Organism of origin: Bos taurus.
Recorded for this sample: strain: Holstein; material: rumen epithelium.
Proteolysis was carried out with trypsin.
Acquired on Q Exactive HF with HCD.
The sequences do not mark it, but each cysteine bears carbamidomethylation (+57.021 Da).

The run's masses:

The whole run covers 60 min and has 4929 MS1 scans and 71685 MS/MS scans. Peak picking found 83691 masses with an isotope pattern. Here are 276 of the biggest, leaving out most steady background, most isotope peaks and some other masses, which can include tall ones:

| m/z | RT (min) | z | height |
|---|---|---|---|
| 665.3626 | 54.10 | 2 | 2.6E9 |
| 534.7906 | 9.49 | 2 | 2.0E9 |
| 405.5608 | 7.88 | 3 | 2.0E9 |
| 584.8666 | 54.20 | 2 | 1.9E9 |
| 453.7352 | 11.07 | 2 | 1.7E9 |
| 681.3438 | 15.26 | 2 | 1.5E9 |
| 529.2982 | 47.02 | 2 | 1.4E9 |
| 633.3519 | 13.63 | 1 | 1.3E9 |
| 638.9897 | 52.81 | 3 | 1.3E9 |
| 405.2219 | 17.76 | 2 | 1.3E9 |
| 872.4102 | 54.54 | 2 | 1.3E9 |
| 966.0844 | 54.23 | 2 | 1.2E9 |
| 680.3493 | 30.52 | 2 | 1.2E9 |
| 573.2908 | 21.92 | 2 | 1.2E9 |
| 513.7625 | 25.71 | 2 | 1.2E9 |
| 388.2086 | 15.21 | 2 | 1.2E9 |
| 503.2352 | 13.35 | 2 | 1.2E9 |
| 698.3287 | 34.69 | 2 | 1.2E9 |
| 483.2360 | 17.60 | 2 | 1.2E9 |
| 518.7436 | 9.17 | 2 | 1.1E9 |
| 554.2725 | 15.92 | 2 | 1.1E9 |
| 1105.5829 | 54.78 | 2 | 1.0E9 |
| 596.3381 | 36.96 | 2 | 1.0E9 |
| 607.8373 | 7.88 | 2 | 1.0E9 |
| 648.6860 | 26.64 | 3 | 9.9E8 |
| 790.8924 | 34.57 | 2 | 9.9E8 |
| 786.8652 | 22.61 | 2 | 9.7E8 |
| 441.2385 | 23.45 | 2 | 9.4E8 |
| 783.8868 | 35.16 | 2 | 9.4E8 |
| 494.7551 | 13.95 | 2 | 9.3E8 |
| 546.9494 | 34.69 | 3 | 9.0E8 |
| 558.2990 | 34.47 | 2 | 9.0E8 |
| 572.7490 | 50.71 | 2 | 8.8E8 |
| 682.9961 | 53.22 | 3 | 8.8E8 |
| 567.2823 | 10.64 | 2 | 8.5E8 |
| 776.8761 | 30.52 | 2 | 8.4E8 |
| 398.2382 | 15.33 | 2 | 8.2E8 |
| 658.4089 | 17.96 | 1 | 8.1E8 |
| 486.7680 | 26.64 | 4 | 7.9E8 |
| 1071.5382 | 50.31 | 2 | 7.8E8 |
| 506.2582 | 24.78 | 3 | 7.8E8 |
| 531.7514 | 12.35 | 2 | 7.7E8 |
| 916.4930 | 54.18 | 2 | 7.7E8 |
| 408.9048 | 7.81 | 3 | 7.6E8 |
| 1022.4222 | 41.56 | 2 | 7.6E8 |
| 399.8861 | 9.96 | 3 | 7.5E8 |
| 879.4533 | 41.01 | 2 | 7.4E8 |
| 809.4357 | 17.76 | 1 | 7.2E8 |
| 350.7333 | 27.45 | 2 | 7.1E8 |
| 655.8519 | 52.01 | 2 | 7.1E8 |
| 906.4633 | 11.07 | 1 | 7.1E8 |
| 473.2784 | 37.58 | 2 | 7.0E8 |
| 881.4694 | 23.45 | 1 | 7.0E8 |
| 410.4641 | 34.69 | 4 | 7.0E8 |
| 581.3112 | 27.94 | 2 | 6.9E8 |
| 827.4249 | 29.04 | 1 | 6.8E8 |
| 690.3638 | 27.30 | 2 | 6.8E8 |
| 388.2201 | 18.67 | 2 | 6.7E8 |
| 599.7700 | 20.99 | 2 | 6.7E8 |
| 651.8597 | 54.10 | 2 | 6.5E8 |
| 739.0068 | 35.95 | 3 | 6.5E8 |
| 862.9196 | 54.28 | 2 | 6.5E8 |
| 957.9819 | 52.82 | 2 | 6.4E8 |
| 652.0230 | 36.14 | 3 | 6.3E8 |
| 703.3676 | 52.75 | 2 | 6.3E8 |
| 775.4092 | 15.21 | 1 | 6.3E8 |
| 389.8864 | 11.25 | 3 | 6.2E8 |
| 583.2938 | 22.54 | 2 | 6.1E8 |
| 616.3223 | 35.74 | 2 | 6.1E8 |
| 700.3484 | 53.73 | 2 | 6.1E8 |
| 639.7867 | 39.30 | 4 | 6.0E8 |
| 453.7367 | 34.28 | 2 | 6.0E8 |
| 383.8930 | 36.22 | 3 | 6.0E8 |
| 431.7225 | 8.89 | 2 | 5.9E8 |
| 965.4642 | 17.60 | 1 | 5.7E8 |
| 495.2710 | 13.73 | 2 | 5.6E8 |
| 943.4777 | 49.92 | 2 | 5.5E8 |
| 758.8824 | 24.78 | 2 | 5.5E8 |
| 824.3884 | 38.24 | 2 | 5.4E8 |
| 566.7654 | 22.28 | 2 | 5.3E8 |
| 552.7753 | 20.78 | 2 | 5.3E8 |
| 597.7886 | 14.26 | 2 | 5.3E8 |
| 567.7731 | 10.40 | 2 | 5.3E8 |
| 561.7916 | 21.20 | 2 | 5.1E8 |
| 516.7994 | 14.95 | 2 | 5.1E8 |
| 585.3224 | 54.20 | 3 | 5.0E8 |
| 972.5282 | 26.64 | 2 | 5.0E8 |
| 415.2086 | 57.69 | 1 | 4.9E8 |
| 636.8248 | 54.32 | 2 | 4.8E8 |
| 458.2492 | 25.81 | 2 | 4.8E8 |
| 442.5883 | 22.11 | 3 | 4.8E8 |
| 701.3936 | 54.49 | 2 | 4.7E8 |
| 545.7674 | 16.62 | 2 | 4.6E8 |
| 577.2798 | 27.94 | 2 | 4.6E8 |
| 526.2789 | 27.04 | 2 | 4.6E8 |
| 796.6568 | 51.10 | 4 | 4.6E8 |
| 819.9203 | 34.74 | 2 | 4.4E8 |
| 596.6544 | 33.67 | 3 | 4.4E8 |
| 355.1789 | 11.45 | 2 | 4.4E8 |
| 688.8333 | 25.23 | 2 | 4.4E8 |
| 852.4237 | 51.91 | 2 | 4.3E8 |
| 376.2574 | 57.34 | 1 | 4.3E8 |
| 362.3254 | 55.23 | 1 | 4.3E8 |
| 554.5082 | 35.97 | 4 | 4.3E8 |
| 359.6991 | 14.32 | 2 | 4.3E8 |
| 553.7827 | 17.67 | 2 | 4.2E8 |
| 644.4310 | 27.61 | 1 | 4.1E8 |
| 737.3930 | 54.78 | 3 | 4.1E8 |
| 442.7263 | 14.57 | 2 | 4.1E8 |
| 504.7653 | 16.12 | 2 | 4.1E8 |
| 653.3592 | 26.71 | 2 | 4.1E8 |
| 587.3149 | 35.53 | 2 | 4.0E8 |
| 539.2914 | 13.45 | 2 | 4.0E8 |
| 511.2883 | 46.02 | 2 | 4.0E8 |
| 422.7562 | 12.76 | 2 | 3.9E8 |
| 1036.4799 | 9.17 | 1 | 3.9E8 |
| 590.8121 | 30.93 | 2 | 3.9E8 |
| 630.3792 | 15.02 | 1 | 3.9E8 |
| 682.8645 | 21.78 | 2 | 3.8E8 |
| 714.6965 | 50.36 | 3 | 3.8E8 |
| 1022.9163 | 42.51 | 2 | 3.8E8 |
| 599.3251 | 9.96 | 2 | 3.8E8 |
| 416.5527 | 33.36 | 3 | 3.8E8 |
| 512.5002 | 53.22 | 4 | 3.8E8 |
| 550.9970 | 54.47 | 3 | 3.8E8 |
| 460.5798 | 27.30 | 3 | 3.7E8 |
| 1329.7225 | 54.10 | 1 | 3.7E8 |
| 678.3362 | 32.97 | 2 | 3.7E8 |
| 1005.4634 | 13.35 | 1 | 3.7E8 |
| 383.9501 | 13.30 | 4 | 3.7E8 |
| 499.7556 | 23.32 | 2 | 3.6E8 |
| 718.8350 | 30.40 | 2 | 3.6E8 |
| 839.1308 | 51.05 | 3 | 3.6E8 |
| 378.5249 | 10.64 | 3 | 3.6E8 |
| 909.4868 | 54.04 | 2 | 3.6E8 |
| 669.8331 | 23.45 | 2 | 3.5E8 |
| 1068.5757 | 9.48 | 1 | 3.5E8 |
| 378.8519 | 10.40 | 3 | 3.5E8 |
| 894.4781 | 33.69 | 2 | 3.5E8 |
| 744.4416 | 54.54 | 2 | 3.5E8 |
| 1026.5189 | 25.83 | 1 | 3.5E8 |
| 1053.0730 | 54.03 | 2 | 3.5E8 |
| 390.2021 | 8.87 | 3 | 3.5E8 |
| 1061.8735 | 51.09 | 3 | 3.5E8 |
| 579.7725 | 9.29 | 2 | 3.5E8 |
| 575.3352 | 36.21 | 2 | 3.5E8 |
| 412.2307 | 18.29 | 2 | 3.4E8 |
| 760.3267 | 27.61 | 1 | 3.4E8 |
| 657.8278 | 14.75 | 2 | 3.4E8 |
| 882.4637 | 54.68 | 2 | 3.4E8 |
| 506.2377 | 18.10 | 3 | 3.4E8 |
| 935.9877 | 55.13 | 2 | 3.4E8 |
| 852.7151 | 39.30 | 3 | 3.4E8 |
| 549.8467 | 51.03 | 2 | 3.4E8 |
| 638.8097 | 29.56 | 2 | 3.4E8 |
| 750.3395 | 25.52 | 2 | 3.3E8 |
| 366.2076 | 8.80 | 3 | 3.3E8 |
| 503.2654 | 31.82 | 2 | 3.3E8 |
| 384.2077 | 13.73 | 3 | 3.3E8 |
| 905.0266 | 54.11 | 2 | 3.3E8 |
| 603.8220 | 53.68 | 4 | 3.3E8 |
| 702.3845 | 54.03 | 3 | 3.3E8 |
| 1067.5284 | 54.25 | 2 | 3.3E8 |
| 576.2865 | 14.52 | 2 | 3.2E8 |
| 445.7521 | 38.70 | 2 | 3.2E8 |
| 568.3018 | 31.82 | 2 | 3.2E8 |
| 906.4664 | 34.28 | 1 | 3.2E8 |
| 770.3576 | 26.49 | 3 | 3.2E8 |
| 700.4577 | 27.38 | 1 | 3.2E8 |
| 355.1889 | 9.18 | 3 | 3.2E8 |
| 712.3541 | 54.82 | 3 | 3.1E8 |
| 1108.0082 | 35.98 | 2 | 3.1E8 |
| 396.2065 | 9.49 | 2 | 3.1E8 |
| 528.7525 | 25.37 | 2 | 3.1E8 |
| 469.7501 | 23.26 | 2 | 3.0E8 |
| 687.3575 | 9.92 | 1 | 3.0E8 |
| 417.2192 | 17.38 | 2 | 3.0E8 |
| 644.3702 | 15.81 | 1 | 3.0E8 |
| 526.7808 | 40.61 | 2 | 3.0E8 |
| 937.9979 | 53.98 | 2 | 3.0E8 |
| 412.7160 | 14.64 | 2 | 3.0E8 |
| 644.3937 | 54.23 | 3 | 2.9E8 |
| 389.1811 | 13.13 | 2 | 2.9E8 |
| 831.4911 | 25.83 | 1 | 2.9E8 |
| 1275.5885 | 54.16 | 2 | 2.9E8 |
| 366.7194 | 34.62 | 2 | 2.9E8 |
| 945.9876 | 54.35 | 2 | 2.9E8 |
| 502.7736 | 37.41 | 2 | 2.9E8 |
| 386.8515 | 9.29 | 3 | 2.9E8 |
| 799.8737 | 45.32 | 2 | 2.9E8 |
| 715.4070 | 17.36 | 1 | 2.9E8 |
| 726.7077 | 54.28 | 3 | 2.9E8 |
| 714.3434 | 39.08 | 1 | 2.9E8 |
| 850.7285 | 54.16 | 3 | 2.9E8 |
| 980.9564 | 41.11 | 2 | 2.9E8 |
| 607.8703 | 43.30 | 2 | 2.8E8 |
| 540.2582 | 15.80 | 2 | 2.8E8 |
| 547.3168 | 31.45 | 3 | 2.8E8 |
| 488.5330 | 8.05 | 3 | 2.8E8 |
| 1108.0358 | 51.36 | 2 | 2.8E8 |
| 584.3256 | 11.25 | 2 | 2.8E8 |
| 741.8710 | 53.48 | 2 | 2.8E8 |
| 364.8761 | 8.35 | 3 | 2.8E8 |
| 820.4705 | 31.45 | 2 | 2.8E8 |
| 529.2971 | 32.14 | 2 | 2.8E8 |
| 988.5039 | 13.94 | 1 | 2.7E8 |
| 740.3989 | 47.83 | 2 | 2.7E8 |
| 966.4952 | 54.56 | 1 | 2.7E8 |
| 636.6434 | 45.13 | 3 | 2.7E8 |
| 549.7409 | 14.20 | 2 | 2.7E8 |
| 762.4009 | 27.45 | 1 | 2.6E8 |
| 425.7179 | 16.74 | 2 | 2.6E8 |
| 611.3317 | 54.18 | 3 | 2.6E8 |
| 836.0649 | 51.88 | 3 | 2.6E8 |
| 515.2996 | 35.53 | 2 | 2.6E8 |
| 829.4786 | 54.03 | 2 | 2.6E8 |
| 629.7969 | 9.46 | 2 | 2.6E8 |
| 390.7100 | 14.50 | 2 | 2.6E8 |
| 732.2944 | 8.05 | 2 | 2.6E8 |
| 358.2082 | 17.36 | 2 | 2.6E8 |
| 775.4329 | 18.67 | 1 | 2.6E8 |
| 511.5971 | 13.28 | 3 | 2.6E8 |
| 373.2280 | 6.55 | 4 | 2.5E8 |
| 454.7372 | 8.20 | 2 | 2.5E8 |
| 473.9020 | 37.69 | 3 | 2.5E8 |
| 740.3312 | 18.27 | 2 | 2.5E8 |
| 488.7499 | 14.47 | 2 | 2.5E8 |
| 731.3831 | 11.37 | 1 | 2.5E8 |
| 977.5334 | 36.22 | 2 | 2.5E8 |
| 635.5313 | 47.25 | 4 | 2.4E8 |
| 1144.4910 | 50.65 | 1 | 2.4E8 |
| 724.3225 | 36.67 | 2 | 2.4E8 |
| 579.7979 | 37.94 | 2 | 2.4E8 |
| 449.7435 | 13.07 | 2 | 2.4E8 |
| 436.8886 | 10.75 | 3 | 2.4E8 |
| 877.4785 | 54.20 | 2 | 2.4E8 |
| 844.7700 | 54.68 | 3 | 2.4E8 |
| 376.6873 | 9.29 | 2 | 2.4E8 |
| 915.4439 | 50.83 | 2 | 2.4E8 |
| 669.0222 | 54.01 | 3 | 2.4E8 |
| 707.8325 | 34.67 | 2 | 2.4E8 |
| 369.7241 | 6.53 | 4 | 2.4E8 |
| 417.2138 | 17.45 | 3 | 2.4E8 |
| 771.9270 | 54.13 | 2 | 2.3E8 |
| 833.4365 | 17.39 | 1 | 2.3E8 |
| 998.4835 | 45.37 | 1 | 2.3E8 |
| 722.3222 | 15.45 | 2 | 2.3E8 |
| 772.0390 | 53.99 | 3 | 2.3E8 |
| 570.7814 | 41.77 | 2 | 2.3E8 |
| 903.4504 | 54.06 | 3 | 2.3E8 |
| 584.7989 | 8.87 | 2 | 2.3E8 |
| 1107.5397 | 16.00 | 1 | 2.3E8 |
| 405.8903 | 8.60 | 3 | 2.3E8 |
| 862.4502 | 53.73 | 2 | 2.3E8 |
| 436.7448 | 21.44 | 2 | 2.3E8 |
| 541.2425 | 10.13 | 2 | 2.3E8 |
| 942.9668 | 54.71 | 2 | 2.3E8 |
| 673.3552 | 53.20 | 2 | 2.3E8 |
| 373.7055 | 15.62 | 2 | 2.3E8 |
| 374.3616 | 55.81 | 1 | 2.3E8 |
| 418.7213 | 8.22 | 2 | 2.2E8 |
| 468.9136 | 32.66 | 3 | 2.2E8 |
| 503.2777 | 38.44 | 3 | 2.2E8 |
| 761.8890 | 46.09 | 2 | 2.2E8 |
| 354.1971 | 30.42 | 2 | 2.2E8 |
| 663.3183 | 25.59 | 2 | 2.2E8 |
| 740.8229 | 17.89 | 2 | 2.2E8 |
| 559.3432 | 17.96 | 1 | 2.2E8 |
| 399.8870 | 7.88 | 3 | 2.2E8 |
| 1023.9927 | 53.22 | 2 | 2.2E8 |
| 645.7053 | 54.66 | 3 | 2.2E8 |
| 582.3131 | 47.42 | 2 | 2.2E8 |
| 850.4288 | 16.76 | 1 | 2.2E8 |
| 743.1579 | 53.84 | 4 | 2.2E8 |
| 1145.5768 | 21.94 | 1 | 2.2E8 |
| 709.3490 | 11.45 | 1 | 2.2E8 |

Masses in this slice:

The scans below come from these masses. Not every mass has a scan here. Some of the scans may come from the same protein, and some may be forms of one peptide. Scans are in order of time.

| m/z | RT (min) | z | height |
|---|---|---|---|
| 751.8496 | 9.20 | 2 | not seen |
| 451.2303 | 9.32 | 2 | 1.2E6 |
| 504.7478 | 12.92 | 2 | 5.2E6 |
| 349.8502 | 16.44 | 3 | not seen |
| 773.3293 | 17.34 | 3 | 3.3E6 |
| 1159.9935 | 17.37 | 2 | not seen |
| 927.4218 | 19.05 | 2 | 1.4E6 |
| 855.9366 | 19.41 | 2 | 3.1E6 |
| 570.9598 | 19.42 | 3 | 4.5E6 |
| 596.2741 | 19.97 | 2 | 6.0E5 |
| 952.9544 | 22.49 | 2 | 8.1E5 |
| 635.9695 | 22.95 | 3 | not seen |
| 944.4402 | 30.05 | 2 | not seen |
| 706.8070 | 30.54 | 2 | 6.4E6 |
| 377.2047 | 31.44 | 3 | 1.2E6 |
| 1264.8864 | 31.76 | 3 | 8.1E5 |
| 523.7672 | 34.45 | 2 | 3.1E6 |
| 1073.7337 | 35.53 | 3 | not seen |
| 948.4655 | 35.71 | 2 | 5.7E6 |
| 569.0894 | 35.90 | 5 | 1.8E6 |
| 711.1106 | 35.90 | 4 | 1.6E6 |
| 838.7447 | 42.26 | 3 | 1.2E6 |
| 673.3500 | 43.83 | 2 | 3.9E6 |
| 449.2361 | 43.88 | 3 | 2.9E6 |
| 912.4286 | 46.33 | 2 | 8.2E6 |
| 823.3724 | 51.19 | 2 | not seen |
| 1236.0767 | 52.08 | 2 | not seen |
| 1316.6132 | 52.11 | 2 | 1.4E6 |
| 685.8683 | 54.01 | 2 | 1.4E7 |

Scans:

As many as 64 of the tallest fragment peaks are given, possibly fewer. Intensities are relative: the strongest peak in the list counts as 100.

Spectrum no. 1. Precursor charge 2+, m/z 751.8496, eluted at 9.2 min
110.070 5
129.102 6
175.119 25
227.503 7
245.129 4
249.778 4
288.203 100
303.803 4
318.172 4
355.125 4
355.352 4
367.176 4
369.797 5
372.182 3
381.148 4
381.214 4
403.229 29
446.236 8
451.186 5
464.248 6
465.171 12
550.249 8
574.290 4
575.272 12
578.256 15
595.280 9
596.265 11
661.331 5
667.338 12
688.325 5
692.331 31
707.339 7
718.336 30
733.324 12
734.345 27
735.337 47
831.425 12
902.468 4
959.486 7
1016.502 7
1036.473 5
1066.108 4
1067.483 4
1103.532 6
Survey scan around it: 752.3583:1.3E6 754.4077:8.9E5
Interpretation: GGGGGGGSGGALGSGAAGGGGK
Match confidence: highly likely
Protein: Collagen alpha-1(XVII) chain (COL17A1, A6QPB3)
Matched peaks:
y4+ 318.172
y6+ +AG 446.236
y8+ +GA 574.290
y9+ +S 661.331
y10+ +G 718.336
y11+ +L 831.425
y12+ +A 902.468
y13+ +G 959.486
y14+ +G 1016.502
y15+ +S 1103.532
y1-H2O+ 129.102

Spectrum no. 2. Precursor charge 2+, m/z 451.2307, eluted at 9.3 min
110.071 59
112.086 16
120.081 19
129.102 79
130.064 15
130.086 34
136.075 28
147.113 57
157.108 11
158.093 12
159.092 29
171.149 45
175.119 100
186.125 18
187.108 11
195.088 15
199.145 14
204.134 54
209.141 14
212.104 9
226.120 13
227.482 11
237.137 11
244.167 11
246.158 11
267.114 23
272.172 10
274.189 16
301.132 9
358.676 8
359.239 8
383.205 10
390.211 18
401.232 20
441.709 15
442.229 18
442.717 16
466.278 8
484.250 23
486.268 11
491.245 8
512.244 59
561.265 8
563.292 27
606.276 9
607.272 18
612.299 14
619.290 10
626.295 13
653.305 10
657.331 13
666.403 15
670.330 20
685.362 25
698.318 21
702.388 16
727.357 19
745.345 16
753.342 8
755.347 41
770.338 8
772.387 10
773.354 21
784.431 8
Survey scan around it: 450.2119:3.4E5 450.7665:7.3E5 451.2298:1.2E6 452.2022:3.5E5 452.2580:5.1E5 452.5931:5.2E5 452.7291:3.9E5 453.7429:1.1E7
Interpretation: RPEEWGK
Match confidence: almost certain
Protein: Vacuolar protein-sorting-associated protein 25 (VPS25, Q5E9A6)
Matched peaks:
y1+ +K 147.113
y2+ +G 204.134
y3+ +W 390.211
y6+ +PEE 745.345
b3+ +RPE 383.205
b4+ +E 512.244
b5+ +W 698.318
b6+ +G 755.347
y1-H2O+ 129.102
y1-NH3+ 130.086
y2-H2O+ 186.125
y2-NH3+ 187.108
b2-NH3+ 237.137
a4+ 484.250
a5+ 670.330
precursor-H2O++ 442.229
precursor-NH3++ 442.717
imm. R-NH3 112.086
imm. W 159.092

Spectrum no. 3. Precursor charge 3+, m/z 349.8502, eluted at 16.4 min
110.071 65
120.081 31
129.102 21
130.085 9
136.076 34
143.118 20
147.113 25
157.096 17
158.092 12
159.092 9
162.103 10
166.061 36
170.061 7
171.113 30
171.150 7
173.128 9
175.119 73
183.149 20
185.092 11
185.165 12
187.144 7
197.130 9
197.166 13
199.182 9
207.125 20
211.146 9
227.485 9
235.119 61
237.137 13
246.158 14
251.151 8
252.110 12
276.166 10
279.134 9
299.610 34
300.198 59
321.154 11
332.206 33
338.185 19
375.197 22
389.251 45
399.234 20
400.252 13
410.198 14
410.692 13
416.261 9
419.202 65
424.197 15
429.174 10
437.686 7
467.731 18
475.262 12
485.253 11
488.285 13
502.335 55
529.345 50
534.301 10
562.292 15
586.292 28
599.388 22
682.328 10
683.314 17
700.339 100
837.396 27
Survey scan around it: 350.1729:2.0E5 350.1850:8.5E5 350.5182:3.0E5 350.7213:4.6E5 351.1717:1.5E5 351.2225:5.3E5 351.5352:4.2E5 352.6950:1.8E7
Interpretation: IPHNTFYR
Match confidence: almost certain
Protein: Monoacylglycerol lipase ABHD6 (ABHD6, Q1LZ86)
Matched peaks:
y1+ +R 175.119
y2+ +Y 338.185
y3+ +F 485.253
y4+ +T 586.292
y5+ +N 700.339
y6+ +H 837.396
y6++ 419.202
y7++ +P 467.731
b2+ +IP 211.146
y1-NH3+ 158.092
y2-NH3+ 321.154
y5-H2O+ 682.328
y5-NH3+ 683.314
y6-H2O++ 410.198
y6-NH3++ 410.692
a2+ 183.149
int PH-CO 207.125
int PH 235.119
int HN 252.110
imm. H 110.071
imm. F 120.081
imm. Y 136.076

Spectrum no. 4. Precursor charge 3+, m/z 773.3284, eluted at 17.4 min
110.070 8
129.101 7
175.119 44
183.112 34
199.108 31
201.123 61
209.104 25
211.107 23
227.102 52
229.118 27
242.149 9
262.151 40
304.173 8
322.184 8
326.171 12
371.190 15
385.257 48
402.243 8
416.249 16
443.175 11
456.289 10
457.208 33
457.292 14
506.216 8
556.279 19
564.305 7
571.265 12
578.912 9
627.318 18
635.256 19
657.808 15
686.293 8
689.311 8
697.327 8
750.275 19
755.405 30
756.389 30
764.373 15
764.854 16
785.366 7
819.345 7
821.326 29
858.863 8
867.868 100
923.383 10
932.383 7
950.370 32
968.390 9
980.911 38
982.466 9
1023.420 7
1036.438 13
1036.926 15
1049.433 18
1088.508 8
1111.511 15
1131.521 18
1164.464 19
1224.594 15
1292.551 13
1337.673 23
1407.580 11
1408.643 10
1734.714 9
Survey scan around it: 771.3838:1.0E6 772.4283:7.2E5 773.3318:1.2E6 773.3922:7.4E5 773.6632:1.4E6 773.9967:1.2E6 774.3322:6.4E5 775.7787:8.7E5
Interpretation: EVEPEPTEDKDVEADEEDSR
Match confidence: almost certain
Protein: Eukaryotic translation initiation factor 2 subunit 2 (EIF2S2, Q5E9D0)
Matched peaks:
y1+ +R 175.119
y2+ +S 262.151
y4+ +ED 506.216
y5+ +E 635.256
y6+ +D 750.275
y7+ +A 821.326
y8+ +E 950.370
y9+ +V 1049.433
y10+ +D 1164.464
y11+ +K 1292.551
y12+ +D 1407.580
y14++ +TE 819.345
y15+ +P 1734.714
y15++ 867.868
y16++ +E 932.383
y17++ +P 980.911
b2+ +EV 229.118
y15-H2O++ 858.863
y16-H2O++ 923.383
y18-H2O++ 1036.438
y18-NH3++ 1036.926
b2-H2O+ 211.107
a2+ 201.123
int PT 199.108
int EP 227.102
int VEP 326.171
int PTED 443.175
int PTEDK 571.265
int PTEDKD 686.293

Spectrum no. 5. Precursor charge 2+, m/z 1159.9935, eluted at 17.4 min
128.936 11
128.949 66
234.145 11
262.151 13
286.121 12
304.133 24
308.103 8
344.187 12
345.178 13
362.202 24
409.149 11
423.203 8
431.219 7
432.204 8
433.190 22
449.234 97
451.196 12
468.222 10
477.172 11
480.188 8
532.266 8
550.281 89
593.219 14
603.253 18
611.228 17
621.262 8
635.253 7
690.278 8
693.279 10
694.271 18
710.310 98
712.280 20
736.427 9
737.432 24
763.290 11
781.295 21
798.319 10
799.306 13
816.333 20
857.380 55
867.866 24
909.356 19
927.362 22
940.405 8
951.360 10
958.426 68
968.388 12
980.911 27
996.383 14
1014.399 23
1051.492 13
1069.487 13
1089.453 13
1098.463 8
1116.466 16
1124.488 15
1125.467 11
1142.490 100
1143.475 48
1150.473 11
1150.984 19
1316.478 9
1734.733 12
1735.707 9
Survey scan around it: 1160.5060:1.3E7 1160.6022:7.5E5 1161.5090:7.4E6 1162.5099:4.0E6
Interpretation: EVEPEPTEDKDVEADEEDSR with an M+1 precursor
Match confidence: less likely
Protein: Eukaryotic translation initiation factor 2 subunit 2 (EIF2S2, Q5E9D0), if the peptide is right
Matched peaks:
y2+ +SR 262.151
y5+ +EED 635.253
y15+ 1734.733
y15++ 867.866
y17++ +PE 980.911
precursor-H2O++ 1150.473
precursor-NH3++ 1150.984

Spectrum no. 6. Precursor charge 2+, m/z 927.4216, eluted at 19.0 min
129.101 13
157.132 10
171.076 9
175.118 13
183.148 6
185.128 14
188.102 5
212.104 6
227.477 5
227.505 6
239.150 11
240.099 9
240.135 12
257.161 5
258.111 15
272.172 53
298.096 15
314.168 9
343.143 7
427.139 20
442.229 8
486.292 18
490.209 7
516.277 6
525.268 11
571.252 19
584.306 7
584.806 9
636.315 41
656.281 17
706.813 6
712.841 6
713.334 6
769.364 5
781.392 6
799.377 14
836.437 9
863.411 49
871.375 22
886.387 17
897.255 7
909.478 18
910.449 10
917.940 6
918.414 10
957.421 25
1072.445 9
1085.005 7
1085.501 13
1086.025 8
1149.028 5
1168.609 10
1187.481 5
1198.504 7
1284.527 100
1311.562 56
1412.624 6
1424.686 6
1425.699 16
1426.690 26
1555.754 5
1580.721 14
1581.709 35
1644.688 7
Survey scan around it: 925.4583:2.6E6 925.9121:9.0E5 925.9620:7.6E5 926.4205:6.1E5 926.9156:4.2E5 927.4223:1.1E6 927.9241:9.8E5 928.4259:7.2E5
Interpretation: ALEQKPDDAPYYCQR
Match confidence: almost certain
Protein: Protein SGT1 homolog (SUGT1, Q2KIK0)
Matched peaks:
y1+ +R 175.118
y6+ 886.387
y7+ +A 957.421
y8+ +D 1072.445
y9+ +D 1187.481
y10+ +P 1284.527
y11+ +K 1412.624
y11++ 706.813
b2+ +AL 185.128
b3+ +E 314.168
b4+ +Q 442.229
a2+ 157.132
precursor-H2O++ 918.414

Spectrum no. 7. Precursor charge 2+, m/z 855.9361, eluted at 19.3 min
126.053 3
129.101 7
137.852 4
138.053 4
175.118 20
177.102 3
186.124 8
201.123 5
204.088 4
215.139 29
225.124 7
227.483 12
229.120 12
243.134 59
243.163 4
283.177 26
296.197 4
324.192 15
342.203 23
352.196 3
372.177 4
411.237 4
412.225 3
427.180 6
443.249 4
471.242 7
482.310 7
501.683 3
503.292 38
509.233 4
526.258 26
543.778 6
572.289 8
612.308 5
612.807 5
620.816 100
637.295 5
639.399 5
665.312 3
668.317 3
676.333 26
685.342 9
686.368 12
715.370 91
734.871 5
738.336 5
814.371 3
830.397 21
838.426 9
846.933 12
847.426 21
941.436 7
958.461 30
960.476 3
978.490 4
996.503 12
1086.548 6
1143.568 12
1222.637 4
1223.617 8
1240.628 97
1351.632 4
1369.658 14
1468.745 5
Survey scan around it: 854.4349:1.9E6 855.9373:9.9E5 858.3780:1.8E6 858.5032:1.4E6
Interpretation: ELVEPGKQDPDSLQR
Match confidence: almost certain
Protein: Farnesyl pyrophosphate synthase (FDPS, Q8WMY2)
Matched peaks:
y1+ +R 175.118
y4+ +SLQ 503.292
y6+ +PD 715.370
y7+ +D 830.397
y8+ +Q 958.461
y9+ +K 1086.548
y9++ 543.778
y10+ +G 1143.568
y10++ 572.289
y11+ +P 1240.628
y11++ 620.816
y12+ +E 1369.658
y12++ 685.342
y13+ +V 1468.745
y13++ 734.871
b2+ +EL 243.134
b3+ +V 342.203
b4+ +E 471.242
b9+ 996.503
y8-NH3+ 941.436
y11-NH3+ 1223.617
y11-NH3++ 612.308
y12-H2O++ 676.333
b2-H2O+ 225.124
b3-H2O+ 324.192
b9-H2O+ 978.490
a2+ 215.139
a4+ 443.249
precursor-H2O++ 846.933
precursor-NH3++ 847.426
int GK 186.124
int SL 201.123
int VE 229.120
int PGK 283.177
int PGKQ 411.237
int PGKQD 526.258
y11-NH3++ iso1 612.807

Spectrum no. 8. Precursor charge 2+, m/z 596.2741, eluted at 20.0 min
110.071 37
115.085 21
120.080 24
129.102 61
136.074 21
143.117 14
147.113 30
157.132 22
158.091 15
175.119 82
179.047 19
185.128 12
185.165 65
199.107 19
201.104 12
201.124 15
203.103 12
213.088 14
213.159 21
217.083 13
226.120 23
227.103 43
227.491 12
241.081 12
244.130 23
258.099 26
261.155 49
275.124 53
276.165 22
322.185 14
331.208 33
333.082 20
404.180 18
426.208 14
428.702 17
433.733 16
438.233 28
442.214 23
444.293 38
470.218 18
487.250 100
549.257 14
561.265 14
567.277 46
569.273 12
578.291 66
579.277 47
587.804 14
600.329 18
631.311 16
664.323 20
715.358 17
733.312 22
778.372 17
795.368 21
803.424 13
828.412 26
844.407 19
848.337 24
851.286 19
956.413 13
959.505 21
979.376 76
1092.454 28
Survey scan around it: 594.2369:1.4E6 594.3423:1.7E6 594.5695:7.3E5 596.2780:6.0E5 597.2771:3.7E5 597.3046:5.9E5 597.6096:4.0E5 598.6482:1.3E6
Interpretation: VIMDYESQGK with a sodium ion in place of a proton (+21.982 Da); the site is not settled
Match confidence: more likely than not
Protein: Purine nucleoside phosphorylase (PNP, P55859), if the peptide is right
Matched peaks:
y1+ +K 147.113
y6+ 733.312
y7+ +D 848.337
y8+ +M 979.376
y9+ +I 1092.454
b2+ +VI 213.159
y1-H2O+ 129.102
a2+ 185.165
imm. Y 136.074

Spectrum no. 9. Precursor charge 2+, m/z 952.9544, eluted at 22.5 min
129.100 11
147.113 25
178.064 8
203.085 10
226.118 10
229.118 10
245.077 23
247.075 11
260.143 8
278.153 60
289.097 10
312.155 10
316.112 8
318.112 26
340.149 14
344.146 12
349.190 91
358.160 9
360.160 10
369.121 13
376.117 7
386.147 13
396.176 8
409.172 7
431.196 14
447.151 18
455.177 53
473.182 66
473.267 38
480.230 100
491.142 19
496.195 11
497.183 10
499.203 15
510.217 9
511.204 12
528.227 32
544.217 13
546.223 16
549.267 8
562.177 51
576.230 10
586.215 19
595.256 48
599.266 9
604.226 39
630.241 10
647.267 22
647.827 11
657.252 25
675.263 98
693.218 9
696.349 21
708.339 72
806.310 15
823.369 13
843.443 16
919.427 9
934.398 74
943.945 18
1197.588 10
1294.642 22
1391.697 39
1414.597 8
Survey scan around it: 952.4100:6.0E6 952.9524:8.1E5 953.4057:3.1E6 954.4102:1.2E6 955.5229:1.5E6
Interpretation: QPCQPPPQEPCIPQTK
Match confidence: almost certain
Protein: Small proline-rich protein 3 (SPRR3, Q3ZBS5)
Matched peaks:
y1+ +K 147.113
y4+ +PQT 473.267
y7+ +PCI 843.443
y10+ +PQE 1197.588
y11+ +P 1294.642
y11++ 647.827
y12+ +P 1391.697
y12++ 696.349
b2+ +QP 226.118
b3+ +C 386.147
b3-NH3+ 369.121
b4-H2O+ 496.195
b4-NH3+ 497.183
precursor-H2O++ 943.945

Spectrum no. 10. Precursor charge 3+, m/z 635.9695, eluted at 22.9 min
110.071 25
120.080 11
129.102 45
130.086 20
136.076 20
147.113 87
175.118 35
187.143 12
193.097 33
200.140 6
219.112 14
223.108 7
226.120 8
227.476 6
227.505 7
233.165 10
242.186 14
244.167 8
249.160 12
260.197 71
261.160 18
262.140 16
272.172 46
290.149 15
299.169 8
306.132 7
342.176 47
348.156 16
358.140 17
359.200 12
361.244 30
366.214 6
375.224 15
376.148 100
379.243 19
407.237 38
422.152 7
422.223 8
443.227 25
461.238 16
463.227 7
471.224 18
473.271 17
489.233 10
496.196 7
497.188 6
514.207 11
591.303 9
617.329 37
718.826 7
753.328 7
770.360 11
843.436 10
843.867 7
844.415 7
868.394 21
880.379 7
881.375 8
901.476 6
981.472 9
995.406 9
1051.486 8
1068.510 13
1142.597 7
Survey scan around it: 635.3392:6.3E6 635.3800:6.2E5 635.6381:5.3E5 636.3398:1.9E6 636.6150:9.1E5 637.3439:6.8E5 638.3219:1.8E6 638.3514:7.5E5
Interpretation: QPCQPPPQEPCIPQTK with an M+1 precursor
Match confidence: more likely than not
Protein: Small proline-rich protein 3 (SPRR3, Q3ZBS5), if the peptide is right
Matched peaks:
y1+ +K 147.113
y4+ +PQT 473.271
y7+ +PCI 843.436
y7++ 422.223
b2+ +QP 226.120
b4+ +CQ 514.207
y1-H2O+ 129.102
y1-NH3+ 130.086
b4-H2O+ 496.196

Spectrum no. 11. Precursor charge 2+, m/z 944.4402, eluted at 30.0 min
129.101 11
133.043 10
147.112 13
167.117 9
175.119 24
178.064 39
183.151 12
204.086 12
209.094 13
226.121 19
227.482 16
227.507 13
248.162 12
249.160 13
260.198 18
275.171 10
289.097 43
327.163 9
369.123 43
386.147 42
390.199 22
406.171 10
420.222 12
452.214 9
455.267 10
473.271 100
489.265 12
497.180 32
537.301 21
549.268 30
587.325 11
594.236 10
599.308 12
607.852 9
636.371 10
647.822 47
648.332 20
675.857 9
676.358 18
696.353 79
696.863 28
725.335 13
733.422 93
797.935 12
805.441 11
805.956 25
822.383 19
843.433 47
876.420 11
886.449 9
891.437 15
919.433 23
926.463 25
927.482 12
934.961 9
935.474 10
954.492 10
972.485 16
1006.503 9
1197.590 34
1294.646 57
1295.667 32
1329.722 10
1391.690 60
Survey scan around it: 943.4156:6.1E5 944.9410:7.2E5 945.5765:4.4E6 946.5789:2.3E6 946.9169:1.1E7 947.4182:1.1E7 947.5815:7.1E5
Against scan 9, this peptide measures about 17.03 Da lighter. Recurring here: that scan's y1+, y4+, y7+, y10+, y11+, y11++, y12+ and y12++. Moved by the same mass: that scan's b2+ to 209.094, b3+ to 369.123.
Interpretation: [Gln->pyro-Glu]-QPCQPPPQEPCIPQTK
Match confidence: almost certain
Protein: Small proline-rich protein 3 (SPRR3, Q3ZBS5)
Matched peaks:
y1+ +K 147.112
y2+ +T 248.162
y4+ +PQ 473.271
y7+ +PCI 843.433
y8+ +E 972.485
y10+ +PQ 1197.590
y10++ 599.308
y11+ +P 1294.646
y11++ 647.822
y12+ +P 1391.690
y12++ 696.353
b2+ +[Gln->pyro-Glu]-QP 209.094
b3+ +C 369.123
b4+ +Q 497.180
b5+ +P 594.236
y1-H2O+ 129.101
y4-H2O+ 455.267
int CQ 289.097
int PCQ 386.147
int QPPP 420.222
int PPQE 452.214
int PPPQE 549.268
imm. C(cam) 133.043

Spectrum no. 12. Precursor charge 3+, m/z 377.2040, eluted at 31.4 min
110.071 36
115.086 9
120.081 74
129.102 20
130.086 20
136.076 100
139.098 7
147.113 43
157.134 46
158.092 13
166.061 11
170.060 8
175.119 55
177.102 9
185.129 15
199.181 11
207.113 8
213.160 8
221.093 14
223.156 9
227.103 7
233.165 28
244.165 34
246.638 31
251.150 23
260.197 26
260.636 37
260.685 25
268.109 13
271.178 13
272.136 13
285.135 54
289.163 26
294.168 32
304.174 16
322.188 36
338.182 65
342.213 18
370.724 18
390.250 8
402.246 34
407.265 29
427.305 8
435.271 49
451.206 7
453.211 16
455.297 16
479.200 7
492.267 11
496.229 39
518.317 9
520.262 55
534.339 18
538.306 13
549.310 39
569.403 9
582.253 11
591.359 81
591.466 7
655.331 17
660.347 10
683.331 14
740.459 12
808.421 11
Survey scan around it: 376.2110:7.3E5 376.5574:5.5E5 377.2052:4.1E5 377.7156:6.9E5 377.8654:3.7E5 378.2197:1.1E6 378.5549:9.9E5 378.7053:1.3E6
Interpretation: ALHLLEDYR
Match confidence: almost certain
Protein: Disks large homolog 1 (DLG1, A0A3Q1MC76)
Matched peaks:
y1+ +R 175.119
y2+ +Y 338.182
y3+ +D 453.211
y4+ +E 582.253
y6+ +LL 808.421
b2+ +AL 185.129
b3+ +H 322.188
b4+ +L 435.271
y1-NH3+ 158.092
b3-H2O+ 304.174
a2+ 157.134
imm. H 110.071
imm. Y 136.076

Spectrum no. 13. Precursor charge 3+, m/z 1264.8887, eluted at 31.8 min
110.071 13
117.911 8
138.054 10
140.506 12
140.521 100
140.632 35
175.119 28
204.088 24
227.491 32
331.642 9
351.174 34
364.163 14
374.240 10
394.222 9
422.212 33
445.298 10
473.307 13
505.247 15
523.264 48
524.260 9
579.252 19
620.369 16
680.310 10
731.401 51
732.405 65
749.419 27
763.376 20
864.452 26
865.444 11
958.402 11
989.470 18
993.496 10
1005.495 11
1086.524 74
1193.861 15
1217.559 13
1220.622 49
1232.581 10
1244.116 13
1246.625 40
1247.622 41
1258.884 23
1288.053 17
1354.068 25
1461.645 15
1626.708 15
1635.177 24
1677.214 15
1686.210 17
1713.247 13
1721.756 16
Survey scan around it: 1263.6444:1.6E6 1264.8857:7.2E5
Interpretation: VNHATPSASYAHSADRDWYSDNEMPPEALSQGCK with an M+1 precursor
Match confidence: more likely than not
Other candidates: VNHATPSASYAHSADRDWYSDN[Deamidated]EMPPEALSQGCK [less likely]
Protein: Alkaline phosphatase, tissue-nonspecific isozyme (ALPL, P09487)
Matched peaks, taking the likeliest candidate:
y3+ +GCK 364.163
y5+ +SQ 579.252
y7+ +AL 763.376
y9+ +PE 989.470
y10+ +P 1086.524
y11+ +M 1217.559
y29++ 1635.177
b3+ +VNH 351.174
b4+ +A 422.212
b5+ +T 523.264
b23++ 1288.053
y29-NH3++ 1626.708
y30-NH3++ 1677.214
b5-H2O+ 505.247
precursor-NH3+++ 1258.884
imm. H 110.071

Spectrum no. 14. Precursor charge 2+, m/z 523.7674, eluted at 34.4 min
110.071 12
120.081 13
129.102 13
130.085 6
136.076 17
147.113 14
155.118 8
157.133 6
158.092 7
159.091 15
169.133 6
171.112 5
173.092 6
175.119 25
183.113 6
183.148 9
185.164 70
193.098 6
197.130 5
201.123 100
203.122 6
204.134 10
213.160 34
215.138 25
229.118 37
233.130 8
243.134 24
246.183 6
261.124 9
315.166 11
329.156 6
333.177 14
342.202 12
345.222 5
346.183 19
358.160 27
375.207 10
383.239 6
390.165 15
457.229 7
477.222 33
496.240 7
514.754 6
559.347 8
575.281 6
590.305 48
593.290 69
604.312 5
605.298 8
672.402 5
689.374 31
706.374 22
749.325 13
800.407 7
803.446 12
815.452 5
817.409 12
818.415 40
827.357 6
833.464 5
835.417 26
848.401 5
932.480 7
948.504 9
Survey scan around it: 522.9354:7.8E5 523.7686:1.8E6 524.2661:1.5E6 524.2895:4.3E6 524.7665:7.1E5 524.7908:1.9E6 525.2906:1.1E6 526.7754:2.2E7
Interpretation: DIEVIMGGGR
Match confidence: almost certain
Protein: Alkaline phosphatase, tissue-nonspecific isozyme (ALPL, P09487)
Matched peaks:
y1+ +R 175.119
y4+ +GGG 346.183
y5+ +M 477.222
y6+ +I 590.305
y7+ +V 689.374
y8+ +E 818.415
b2+ +DI 229.118
b3+ +E 358.160
b4+ +V 457.229
y1-NH3+ 158.092
y4-NH3+ 329.156
y8-H2O+ 800.407
a2+ 201.123
Probable second peptide in the scan: VLELPYEGK, 2+, precursor 524.29. Ions: y1+ 147.113, y2+ 204.134, b2+ 213.160, y3+ 333.177, b3+ 342.202, y4+ 496.240, y5+ 593.290, y6+ 706.374, y7+ 835.417, y8+ 948.504

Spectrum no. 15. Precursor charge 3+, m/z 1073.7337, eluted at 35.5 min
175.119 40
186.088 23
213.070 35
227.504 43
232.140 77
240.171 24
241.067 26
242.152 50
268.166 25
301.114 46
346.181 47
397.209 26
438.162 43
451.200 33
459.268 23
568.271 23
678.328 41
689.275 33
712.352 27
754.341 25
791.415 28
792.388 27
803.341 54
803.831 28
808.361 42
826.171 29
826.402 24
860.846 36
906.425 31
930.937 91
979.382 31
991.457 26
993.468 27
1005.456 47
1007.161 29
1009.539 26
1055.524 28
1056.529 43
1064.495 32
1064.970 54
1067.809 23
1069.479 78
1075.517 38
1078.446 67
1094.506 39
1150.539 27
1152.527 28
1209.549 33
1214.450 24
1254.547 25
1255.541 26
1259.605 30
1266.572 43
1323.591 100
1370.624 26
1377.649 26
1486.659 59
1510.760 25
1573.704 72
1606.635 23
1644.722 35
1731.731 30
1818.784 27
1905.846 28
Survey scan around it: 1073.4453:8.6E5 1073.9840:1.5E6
Interpretation: unidentified

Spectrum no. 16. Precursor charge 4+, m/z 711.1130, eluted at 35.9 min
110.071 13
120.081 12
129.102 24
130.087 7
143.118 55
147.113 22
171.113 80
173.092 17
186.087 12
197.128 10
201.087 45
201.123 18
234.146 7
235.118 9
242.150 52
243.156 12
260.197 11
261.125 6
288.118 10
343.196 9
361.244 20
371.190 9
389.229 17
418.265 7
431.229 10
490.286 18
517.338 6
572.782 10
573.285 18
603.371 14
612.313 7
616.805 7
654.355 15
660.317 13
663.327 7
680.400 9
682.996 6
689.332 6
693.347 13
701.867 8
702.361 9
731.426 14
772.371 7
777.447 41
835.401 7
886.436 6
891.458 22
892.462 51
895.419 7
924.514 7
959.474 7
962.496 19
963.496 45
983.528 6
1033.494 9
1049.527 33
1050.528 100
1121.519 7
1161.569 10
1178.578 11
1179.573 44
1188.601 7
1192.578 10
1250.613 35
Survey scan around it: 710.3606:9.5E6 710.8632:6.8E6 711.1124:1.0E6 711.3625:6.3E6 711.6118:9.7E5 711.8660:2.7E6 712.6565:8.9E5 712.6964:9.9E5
Interpretation: GQLHHSPGEETKLEMDKFPYVALSK
Match confidence: almost certain
Protein: Alkaline phosphatase, tissue-nonspecific isozyme (ALPL, P09487)
Matched peaks:
y1+ +K 147.113
y2+ +S 234.146
y4+ +AL 418.265
y5+ +V 517.338
y6+ +Y 680.400
y7+ +P 777.447
y7++ 389.229
y8+ +F 924.514
b2+ +GQ 186.087
b5+ +LHH 573.285
b6+ +S 660.317
b14++ 772.371
b16++ +MD 895.419
b17++ +K 959.474
y1-H2O+ 129.102
y1-NH3+ 130.087
y4-NH3++ 201.123
imm. H 110.071
imm. F 120.081
Probable second peptide in the scan: GLAESACQLETLK, 2+, precursor 710.36. Ions: b2+ 171.113, b3+ 242.150, y2+ 260.197, y3+ 361.244, b4+ 371.190, y4+ 490.286, y5+ 603.371, y6+ 731.426, y7+ 891.458, y8+ 962.496, y9+ 1049.527, y10+ 1178.578

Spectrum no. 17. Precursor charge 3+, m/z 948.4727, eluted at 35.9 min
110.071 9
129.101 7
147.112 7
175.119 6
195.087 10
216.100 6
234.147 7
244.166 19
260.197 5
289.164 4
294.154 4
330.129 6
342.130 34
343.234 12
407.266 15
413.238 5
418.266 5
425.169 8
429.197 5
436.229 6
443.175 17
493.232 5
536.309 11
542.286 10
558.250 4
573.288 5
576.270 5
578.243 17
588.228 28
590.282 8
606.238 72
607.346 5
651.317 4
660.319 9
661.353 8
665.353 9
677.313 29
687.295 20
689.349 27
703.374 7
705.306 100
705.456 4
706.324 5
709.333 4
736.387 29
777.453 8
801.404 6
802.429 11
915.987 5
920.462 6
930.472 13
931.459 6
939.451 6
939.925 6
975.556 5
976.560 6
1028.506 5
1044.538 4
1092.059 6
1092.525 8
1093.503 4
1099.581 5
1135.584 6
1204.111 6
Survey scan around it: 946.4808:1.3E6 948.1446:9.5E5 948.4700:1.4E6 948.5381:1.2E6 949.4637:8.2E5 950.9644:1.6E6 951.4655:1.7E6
Interpretation: GQLHHSPGEETKLEMDKFPYVALSK with an M+2 precursor
Match confidence: highly likely
Protein: Alkaline phosphatase, tissue-nonspecific isozyme (ALPL, P09487)
Matched peaks:
y1+ +K 147.112
y2+ +S 234.147
y4+ +AL 418.266
y7+ +PYV 777.453
b4+ 436.229
b5+ +H 573.288
b6+ +S 660.319
b12++ 651.317
y1-H2O+ 129.101
imm. H 110.071

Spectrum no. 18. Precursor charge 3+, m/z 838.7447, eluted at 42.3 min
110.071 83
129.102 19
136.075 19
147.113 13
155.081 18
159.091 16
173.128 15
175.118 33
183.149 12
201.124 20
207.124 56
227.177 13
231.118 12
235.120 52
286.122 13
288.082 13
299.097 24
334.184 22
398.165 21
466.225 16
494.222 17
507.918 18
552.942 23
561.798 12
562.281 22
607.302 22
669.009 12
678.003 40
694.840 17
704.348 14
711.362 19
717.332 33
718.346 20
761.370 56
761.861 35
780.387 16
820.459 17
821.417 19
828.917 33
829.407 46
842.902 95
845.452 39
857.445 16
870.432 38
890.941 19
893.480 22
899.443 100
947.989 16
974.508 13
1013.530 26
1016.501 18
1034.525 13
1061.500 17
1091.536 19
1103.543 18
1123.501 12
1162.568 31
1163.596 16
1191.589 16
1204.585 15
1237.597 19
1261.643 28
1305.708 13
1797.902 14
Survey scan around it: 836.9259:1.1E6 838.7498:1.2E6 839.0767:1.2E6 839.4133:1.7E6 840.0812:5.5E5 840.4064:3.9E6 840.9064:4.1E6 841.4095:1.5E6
Interpretation: GPMAHLLHGVHEQNYIPHVMAY
Match confidence: almost certain
Protein: Alkaline phosphatase, tissue-nonspecific isozyme (ALPL, P09487)
Matched peaks:
y6+ 717.332
y14++ 829.407
b2+ +GP 155.081
b3+ +M 286.122
b5+ +AH 494.222
b6+ +L 607.302
b8+ +LH 857.445
b10+ +GV 1013.530
b13++ +HEQ 704.348
b14++ +N 761.370
b15++ +Y 842.902
b16+ +I 1797.902
b16++ 899.443
b17++ +P 947.989
b18++ +H 1016.501
b12-H2O+ 1261.643
b16-NH3++ 890.941
a5+ 466.225
int PH-CO 207.124
int LL 227.177
int PH 235.120
imm. H 110.071
imm. Y 136.075

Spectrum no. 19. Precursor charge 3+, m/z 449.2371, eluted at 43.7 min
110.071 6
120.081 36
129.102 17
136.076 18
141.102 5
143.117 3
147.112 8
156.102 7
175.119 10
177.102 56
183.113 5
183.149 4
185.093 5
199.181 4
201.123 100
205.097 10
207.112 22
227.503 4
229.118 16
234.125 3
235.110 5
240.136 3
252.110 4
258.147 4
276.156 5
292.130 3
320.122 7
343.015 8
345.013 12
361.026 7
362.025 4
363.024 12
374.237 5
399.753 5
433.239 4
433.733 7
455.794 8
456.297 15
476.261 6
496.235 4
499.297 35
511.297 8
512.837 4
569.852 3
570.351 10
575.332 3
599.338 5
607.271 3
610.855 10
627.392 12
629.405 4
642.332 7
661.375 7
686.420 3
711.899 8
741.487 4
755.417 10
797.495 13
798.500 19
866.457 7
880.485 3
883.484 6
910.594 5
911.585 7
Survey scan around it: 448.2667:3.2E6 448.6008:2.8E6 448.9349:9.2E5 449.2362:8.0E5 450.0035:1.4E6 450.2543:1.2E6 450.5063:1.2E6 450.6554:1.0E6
Interpretation: DIAYQLMHNIK
Match confidence: almost certain
Protein: Alkaline phosphatase, tissue-nonspecific isozyme (ALPL, P09487)
Matched peaks:
y1+ +K 147.112
y3+ +NI 374.237
y4+ +H 511.297
y5+ +M 642.332
y6+ +L 755.417
y7+ +Q 883.484
b2+ +DI 229.118
y1-H2O+ 129.102
y7-NH3+ 866.457
y7-NH3++ 433.733
a2+ 201.123
int LMHN 496.235
imm. H 110.071
imm. Y 136.076
Probable second peptide in the scan: GFDILGIKPVQR, 3+, precursor 448.27. Ions: y1+ 175.119, b2+ 205.097, b3+ 320.122, y4+ 499.297, y5+ 627.392, y7+ 797.495

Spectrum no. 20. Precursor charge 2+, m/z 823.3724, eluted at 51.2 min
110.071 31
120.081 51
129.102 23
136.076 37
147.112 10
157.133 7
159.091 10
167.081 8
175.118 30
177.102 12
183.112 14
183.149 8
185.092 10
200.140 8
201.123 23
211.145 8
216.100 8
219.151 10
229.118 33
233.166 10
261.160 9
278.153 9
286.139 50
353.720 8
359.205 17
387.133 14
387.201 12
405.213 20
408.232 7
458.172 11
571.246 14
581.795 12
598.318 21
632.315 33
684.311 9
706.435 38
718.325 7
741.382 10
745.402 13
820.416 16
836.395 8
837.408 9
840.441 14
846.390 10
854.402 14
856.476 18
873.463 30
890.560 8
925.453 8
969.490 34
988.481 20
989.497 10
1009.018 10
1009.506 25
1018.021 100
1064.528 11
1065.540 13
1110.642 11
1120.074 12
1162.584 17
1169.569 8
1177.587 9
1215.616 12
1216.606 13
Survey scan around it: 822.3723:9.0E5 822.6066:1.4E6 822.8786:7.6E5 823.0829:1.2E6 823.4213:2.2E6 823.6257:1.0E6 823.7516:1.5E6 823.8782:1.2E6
Interpretation: EMSEMLQLCSYVR
Match confidence: highly likely
Protein: Monoacylglycerol lipase ABHD6 (ABHD6, Q1LZ86)
Matched peaks:
y1+ +R 175.118
y5+ 684.311
y7+ +QL 925.453
y9+ +ML 1169.569
imm. Y 136.076
Probable second peptide in the scan: LDGFPPGRPSLDNLDQICLPSR, 3+, precursor 823.08. Ions: b2+ 229.118, b3+ 286.139, y3+ 359.205, y5+ 632.315, y6+ 745.402, b8+ 840.441, y7+ 873.463, y8+ 988.481, y10+ 1215.616

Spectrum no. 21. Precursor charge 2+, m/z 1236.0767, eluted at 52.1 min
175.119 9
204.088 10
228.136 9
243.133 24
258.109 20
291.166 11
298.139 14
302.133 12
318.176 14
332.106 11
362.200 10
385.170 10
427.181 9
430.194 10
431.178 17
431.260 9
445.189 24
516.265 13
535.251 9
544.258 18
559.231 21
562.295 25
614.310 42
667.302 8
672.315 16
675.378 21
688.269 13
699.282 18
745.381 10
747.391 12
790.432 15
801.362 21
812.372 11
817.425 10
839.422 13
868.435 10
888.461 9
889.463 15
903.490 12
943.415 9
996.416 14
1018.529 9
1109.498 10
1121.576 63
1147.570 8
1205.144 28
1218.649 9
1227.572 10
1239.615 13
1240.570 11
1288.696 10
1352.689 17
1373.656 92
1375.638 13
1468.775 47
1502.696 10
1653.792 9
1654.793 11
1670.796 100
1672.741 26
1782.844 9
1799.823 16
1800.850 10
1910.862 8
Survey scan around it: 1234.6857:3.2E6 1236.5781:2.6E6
Interpretation: IESDVQEPAEPEEDLDIMLGNK
Match confidence: almost certain
Protein: Eukaryotic translation initiation factor 2 subunit 2 (EIF2S2, Q5E9D0)
Matched peaks:
y3+ +GNK 318.176
y4+ +L 431.260
y5+ +M 562.295
y6+ +I 675.378
y8+ +LD 903.490
y9+ +D 1018.529
y10+ +E 1147.570
y12+ +PE 1373.656
y13+ +E 1502.696
y15+ +PA 1670.796
y16+ +E 1799.823
b2+ +IE 243.133
b4+ +SD 445.189
b5+ +V 544.258
b6+ +Q 672.315
b7+ +E 801.362
y17-NH3+ 1910.862
b4-H2O+ 427.181
a5+ 516.265
precursor-NH3++ 1227.572
int QE 258.109
int EPA 298.139
int SDV 302.133
int ESD 332.106
int SDVQ 430.194
int ESDV 431.178
int PEEDLD 699.282

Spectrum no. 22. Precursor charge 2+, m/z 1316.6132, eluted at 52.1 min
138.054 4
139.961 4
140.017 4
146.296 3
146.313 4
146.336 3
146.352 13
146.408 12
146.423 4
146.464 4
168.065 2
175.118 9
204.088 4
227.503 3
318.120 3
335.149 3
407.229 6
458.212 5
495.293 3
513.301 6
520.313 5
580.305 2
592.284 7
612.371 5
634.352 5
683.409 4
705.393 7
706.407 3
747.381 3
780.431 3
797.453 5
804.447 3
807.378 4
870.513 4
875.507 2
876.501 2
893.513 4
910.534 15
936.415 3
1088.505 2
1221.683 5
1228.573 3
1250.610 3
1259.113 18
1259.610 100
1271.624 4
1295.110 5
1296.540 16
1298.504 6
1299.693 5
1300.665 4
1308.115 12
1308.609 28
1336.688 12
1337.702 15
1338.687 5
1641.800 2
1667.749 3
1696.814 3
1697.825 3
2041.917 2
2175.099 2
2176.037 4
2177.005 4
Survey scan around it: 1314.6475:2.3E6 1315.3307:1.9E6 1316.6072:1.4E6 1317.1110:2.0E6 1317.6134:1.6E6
Interpretation: DWRPALNLAALDCAEETNSAVCR
Match confidence: highly likely
Protein: Sulfhydryl oxidase (QSOX1, F1MM32)
Matched peaks:
y1+ +R 175.118
y2+ +C 335.149
y5+ +SAV 592.284
y7+ +TN 807.378
y8+ +E 936.415
y11+ +CAE 1296.540
y22++ 1259.113
b3+ +DWR 458.212
b11+ 1221.683
b12+ +D 1336.688
b15+ +CAE 1696.814
y2-NH3+ 318.120
y22-NH3++ 1250.610
precursor-NH3++ 1308.115
precursor-NH3++ iso1 1308.609
b12+ iso1 1337.702
b15+ iso1 1697.825

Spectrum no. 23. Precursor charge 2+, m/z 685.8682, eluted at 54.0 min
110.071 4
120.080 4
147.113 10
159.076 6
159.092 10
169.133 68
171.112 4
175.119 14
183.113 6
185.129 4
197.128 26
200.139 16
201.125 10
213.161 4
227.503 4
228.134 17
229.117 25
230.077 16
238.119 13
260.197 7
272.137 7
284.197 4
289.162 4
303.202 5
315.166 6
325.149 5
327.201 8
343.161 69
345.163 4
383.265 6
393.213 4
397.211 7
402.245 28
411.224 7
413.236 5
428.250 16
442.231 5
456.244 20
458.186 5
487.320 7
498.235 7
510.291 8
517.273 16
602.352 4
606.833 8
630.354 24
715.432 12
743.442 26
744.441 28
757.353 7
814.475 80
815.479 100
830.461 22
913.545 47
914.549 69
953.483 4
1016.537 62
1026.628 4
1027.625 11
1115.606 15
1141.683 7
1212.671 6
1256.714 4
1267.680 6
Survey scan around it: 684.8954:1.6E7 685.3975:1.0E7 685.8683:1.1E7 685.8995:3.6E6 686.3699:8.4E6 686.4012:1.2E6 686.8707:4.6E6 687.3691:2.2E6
Interpretation: GTPVWDLDNILK
Match confidence: almost certain
Protein: Sulfhydryl oxidase (QSOX1, F1MM32)
Matched peaks:
y1+ +K 147.113
y2+ +L 260.197
y4+ +NI 487.320
y5+ +D 602.352
y6+ +L 715.432
y7+ +D 830.461
y8+ +W 1016.537
y9+ +V 1115.606
y10+ +P 1212.671
y10++ 606.833
b2+ +GT 159.076
b3-H2O+ 238.119
a3+ 228.134
imm. W 159.092

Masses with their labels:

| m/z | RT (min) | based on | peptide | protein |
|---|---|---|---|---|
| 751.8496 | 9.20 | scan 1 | GGGGGGGSGGALGSGAAGGGGK | COL17A1 |
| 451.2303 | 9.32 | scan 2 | RPEEWGK | VPS25 |
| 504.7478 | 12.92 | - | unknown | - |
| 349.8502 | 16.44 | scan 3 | IPHNTFYR | ABHD6 |
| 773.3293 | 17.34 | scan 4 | EVEPEPTEDKDVEADEEDSR | EIF2S2 |
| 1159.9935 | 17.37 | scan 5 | EVEPEPTEDKDVEADEEDSR with an M+1 precursor (only a guess) | EIF2S2, if the peptide is right |
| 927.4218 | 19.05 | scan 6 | ALEQKPDDAPYYCQR | SUGT1 |
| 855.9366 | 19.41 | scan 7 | ELVEPGKQDPDSLQR | FDPS |
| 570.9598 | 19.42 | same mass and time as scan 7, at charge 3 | ELVEPGKQDPDSLQR | FDPS |
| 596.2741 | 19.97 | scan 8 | VIMDYESQGK with a sodium ion in place of a proton (+21.982 Da) (unlocalised) (uncertain) | PNP, if the peptide is right |
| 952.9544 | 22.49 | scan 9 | QPCQPPPQEPCIPQTK | SPRR3 |
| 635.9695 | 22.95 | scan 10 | QPCQPPPQEPCIPQTK with an M+1 precursor (uncertain) | SPRR3, if the peptide is right |
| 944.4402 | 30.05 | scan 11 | [Gln->pyro-Glu]-QPCQPPPQEPCIPQTK | SPRR3 |
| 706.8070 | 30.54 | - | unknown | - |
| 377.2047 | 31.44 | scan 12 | ALHLLEDYR | DLG1 |
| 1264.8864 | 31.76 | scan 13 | VNHATPSASYAHSADRDWYSDNEMPPEALSQGCK with an M+1 precursor (uncertain) | ALPL |
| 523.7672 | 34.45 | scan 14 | DIEVIMGGGR | ALPL |
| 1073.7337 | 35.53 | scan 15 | unknown | - |
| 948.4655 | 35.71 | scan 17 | GQLHHSPGEETKLEMDKFPYVALSK with an M+2 precursor | ALPL |
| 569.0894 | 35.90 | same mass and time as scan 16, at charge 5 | GQLHHSPGEETKLEMDKFPYVALSK | ALPL |
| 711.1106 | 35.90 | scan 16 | GQLHHSPGEETKLEMDKFPYVALSK | ALPL |
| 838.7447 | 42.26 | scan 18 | GPMAHLLHGVHEQNYIPHVMAY | ALPL |
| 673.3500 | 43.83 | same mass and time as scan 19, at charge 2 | DIAYQLMHNIK | ALPL |
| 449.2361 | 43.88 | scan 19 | DIAYQLMHNIK | ALPL |
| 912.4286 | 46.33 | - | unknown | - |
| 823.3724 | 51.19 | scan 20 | EMSEMLQLCSYVR | ABHD6 |
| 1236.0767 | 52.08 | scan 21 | IESDVQEPAEPEEDLDIMLGNK | EIF2S2 |
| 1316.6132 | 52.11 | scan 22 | DWRPALNLAALDCAEETNSAVCR | QSOX1 |
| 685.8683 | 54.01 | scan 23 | GTPVWDLDNILK | QSOX1 |

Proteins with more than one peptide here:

- Scans 3 and 20: 2 peptides of Monoacylglycerol lipase ABHD6 (ABHD6, Q1LZ86). These scans cover residues 209-221 and 237-244 of its 337 residues.
- Scans 4 and 21: 2 peptides of Eukaryotic translation initiation factor 2 subunit 2 (EIF2S2, Q5E9D0). These scans cover residues 43-62 and 103-124 of its 333 residues. Scan 5 may belong here too.
- Scans 13, 14, 16, 17, 18 and 19: 5 peptides of Alkaline phosphatase, tissue-nonspecific isozyme (ALPL, P09487). These scans cover residues 75-99, 169-223 and 465-486 of its 524 residues.
- Scans 22 and 23: 2 peptides of Sulfhydryl oxidase (QSOX1, F1MM32). These scans cover residues 90-112 and 519-530 of its 750 residues.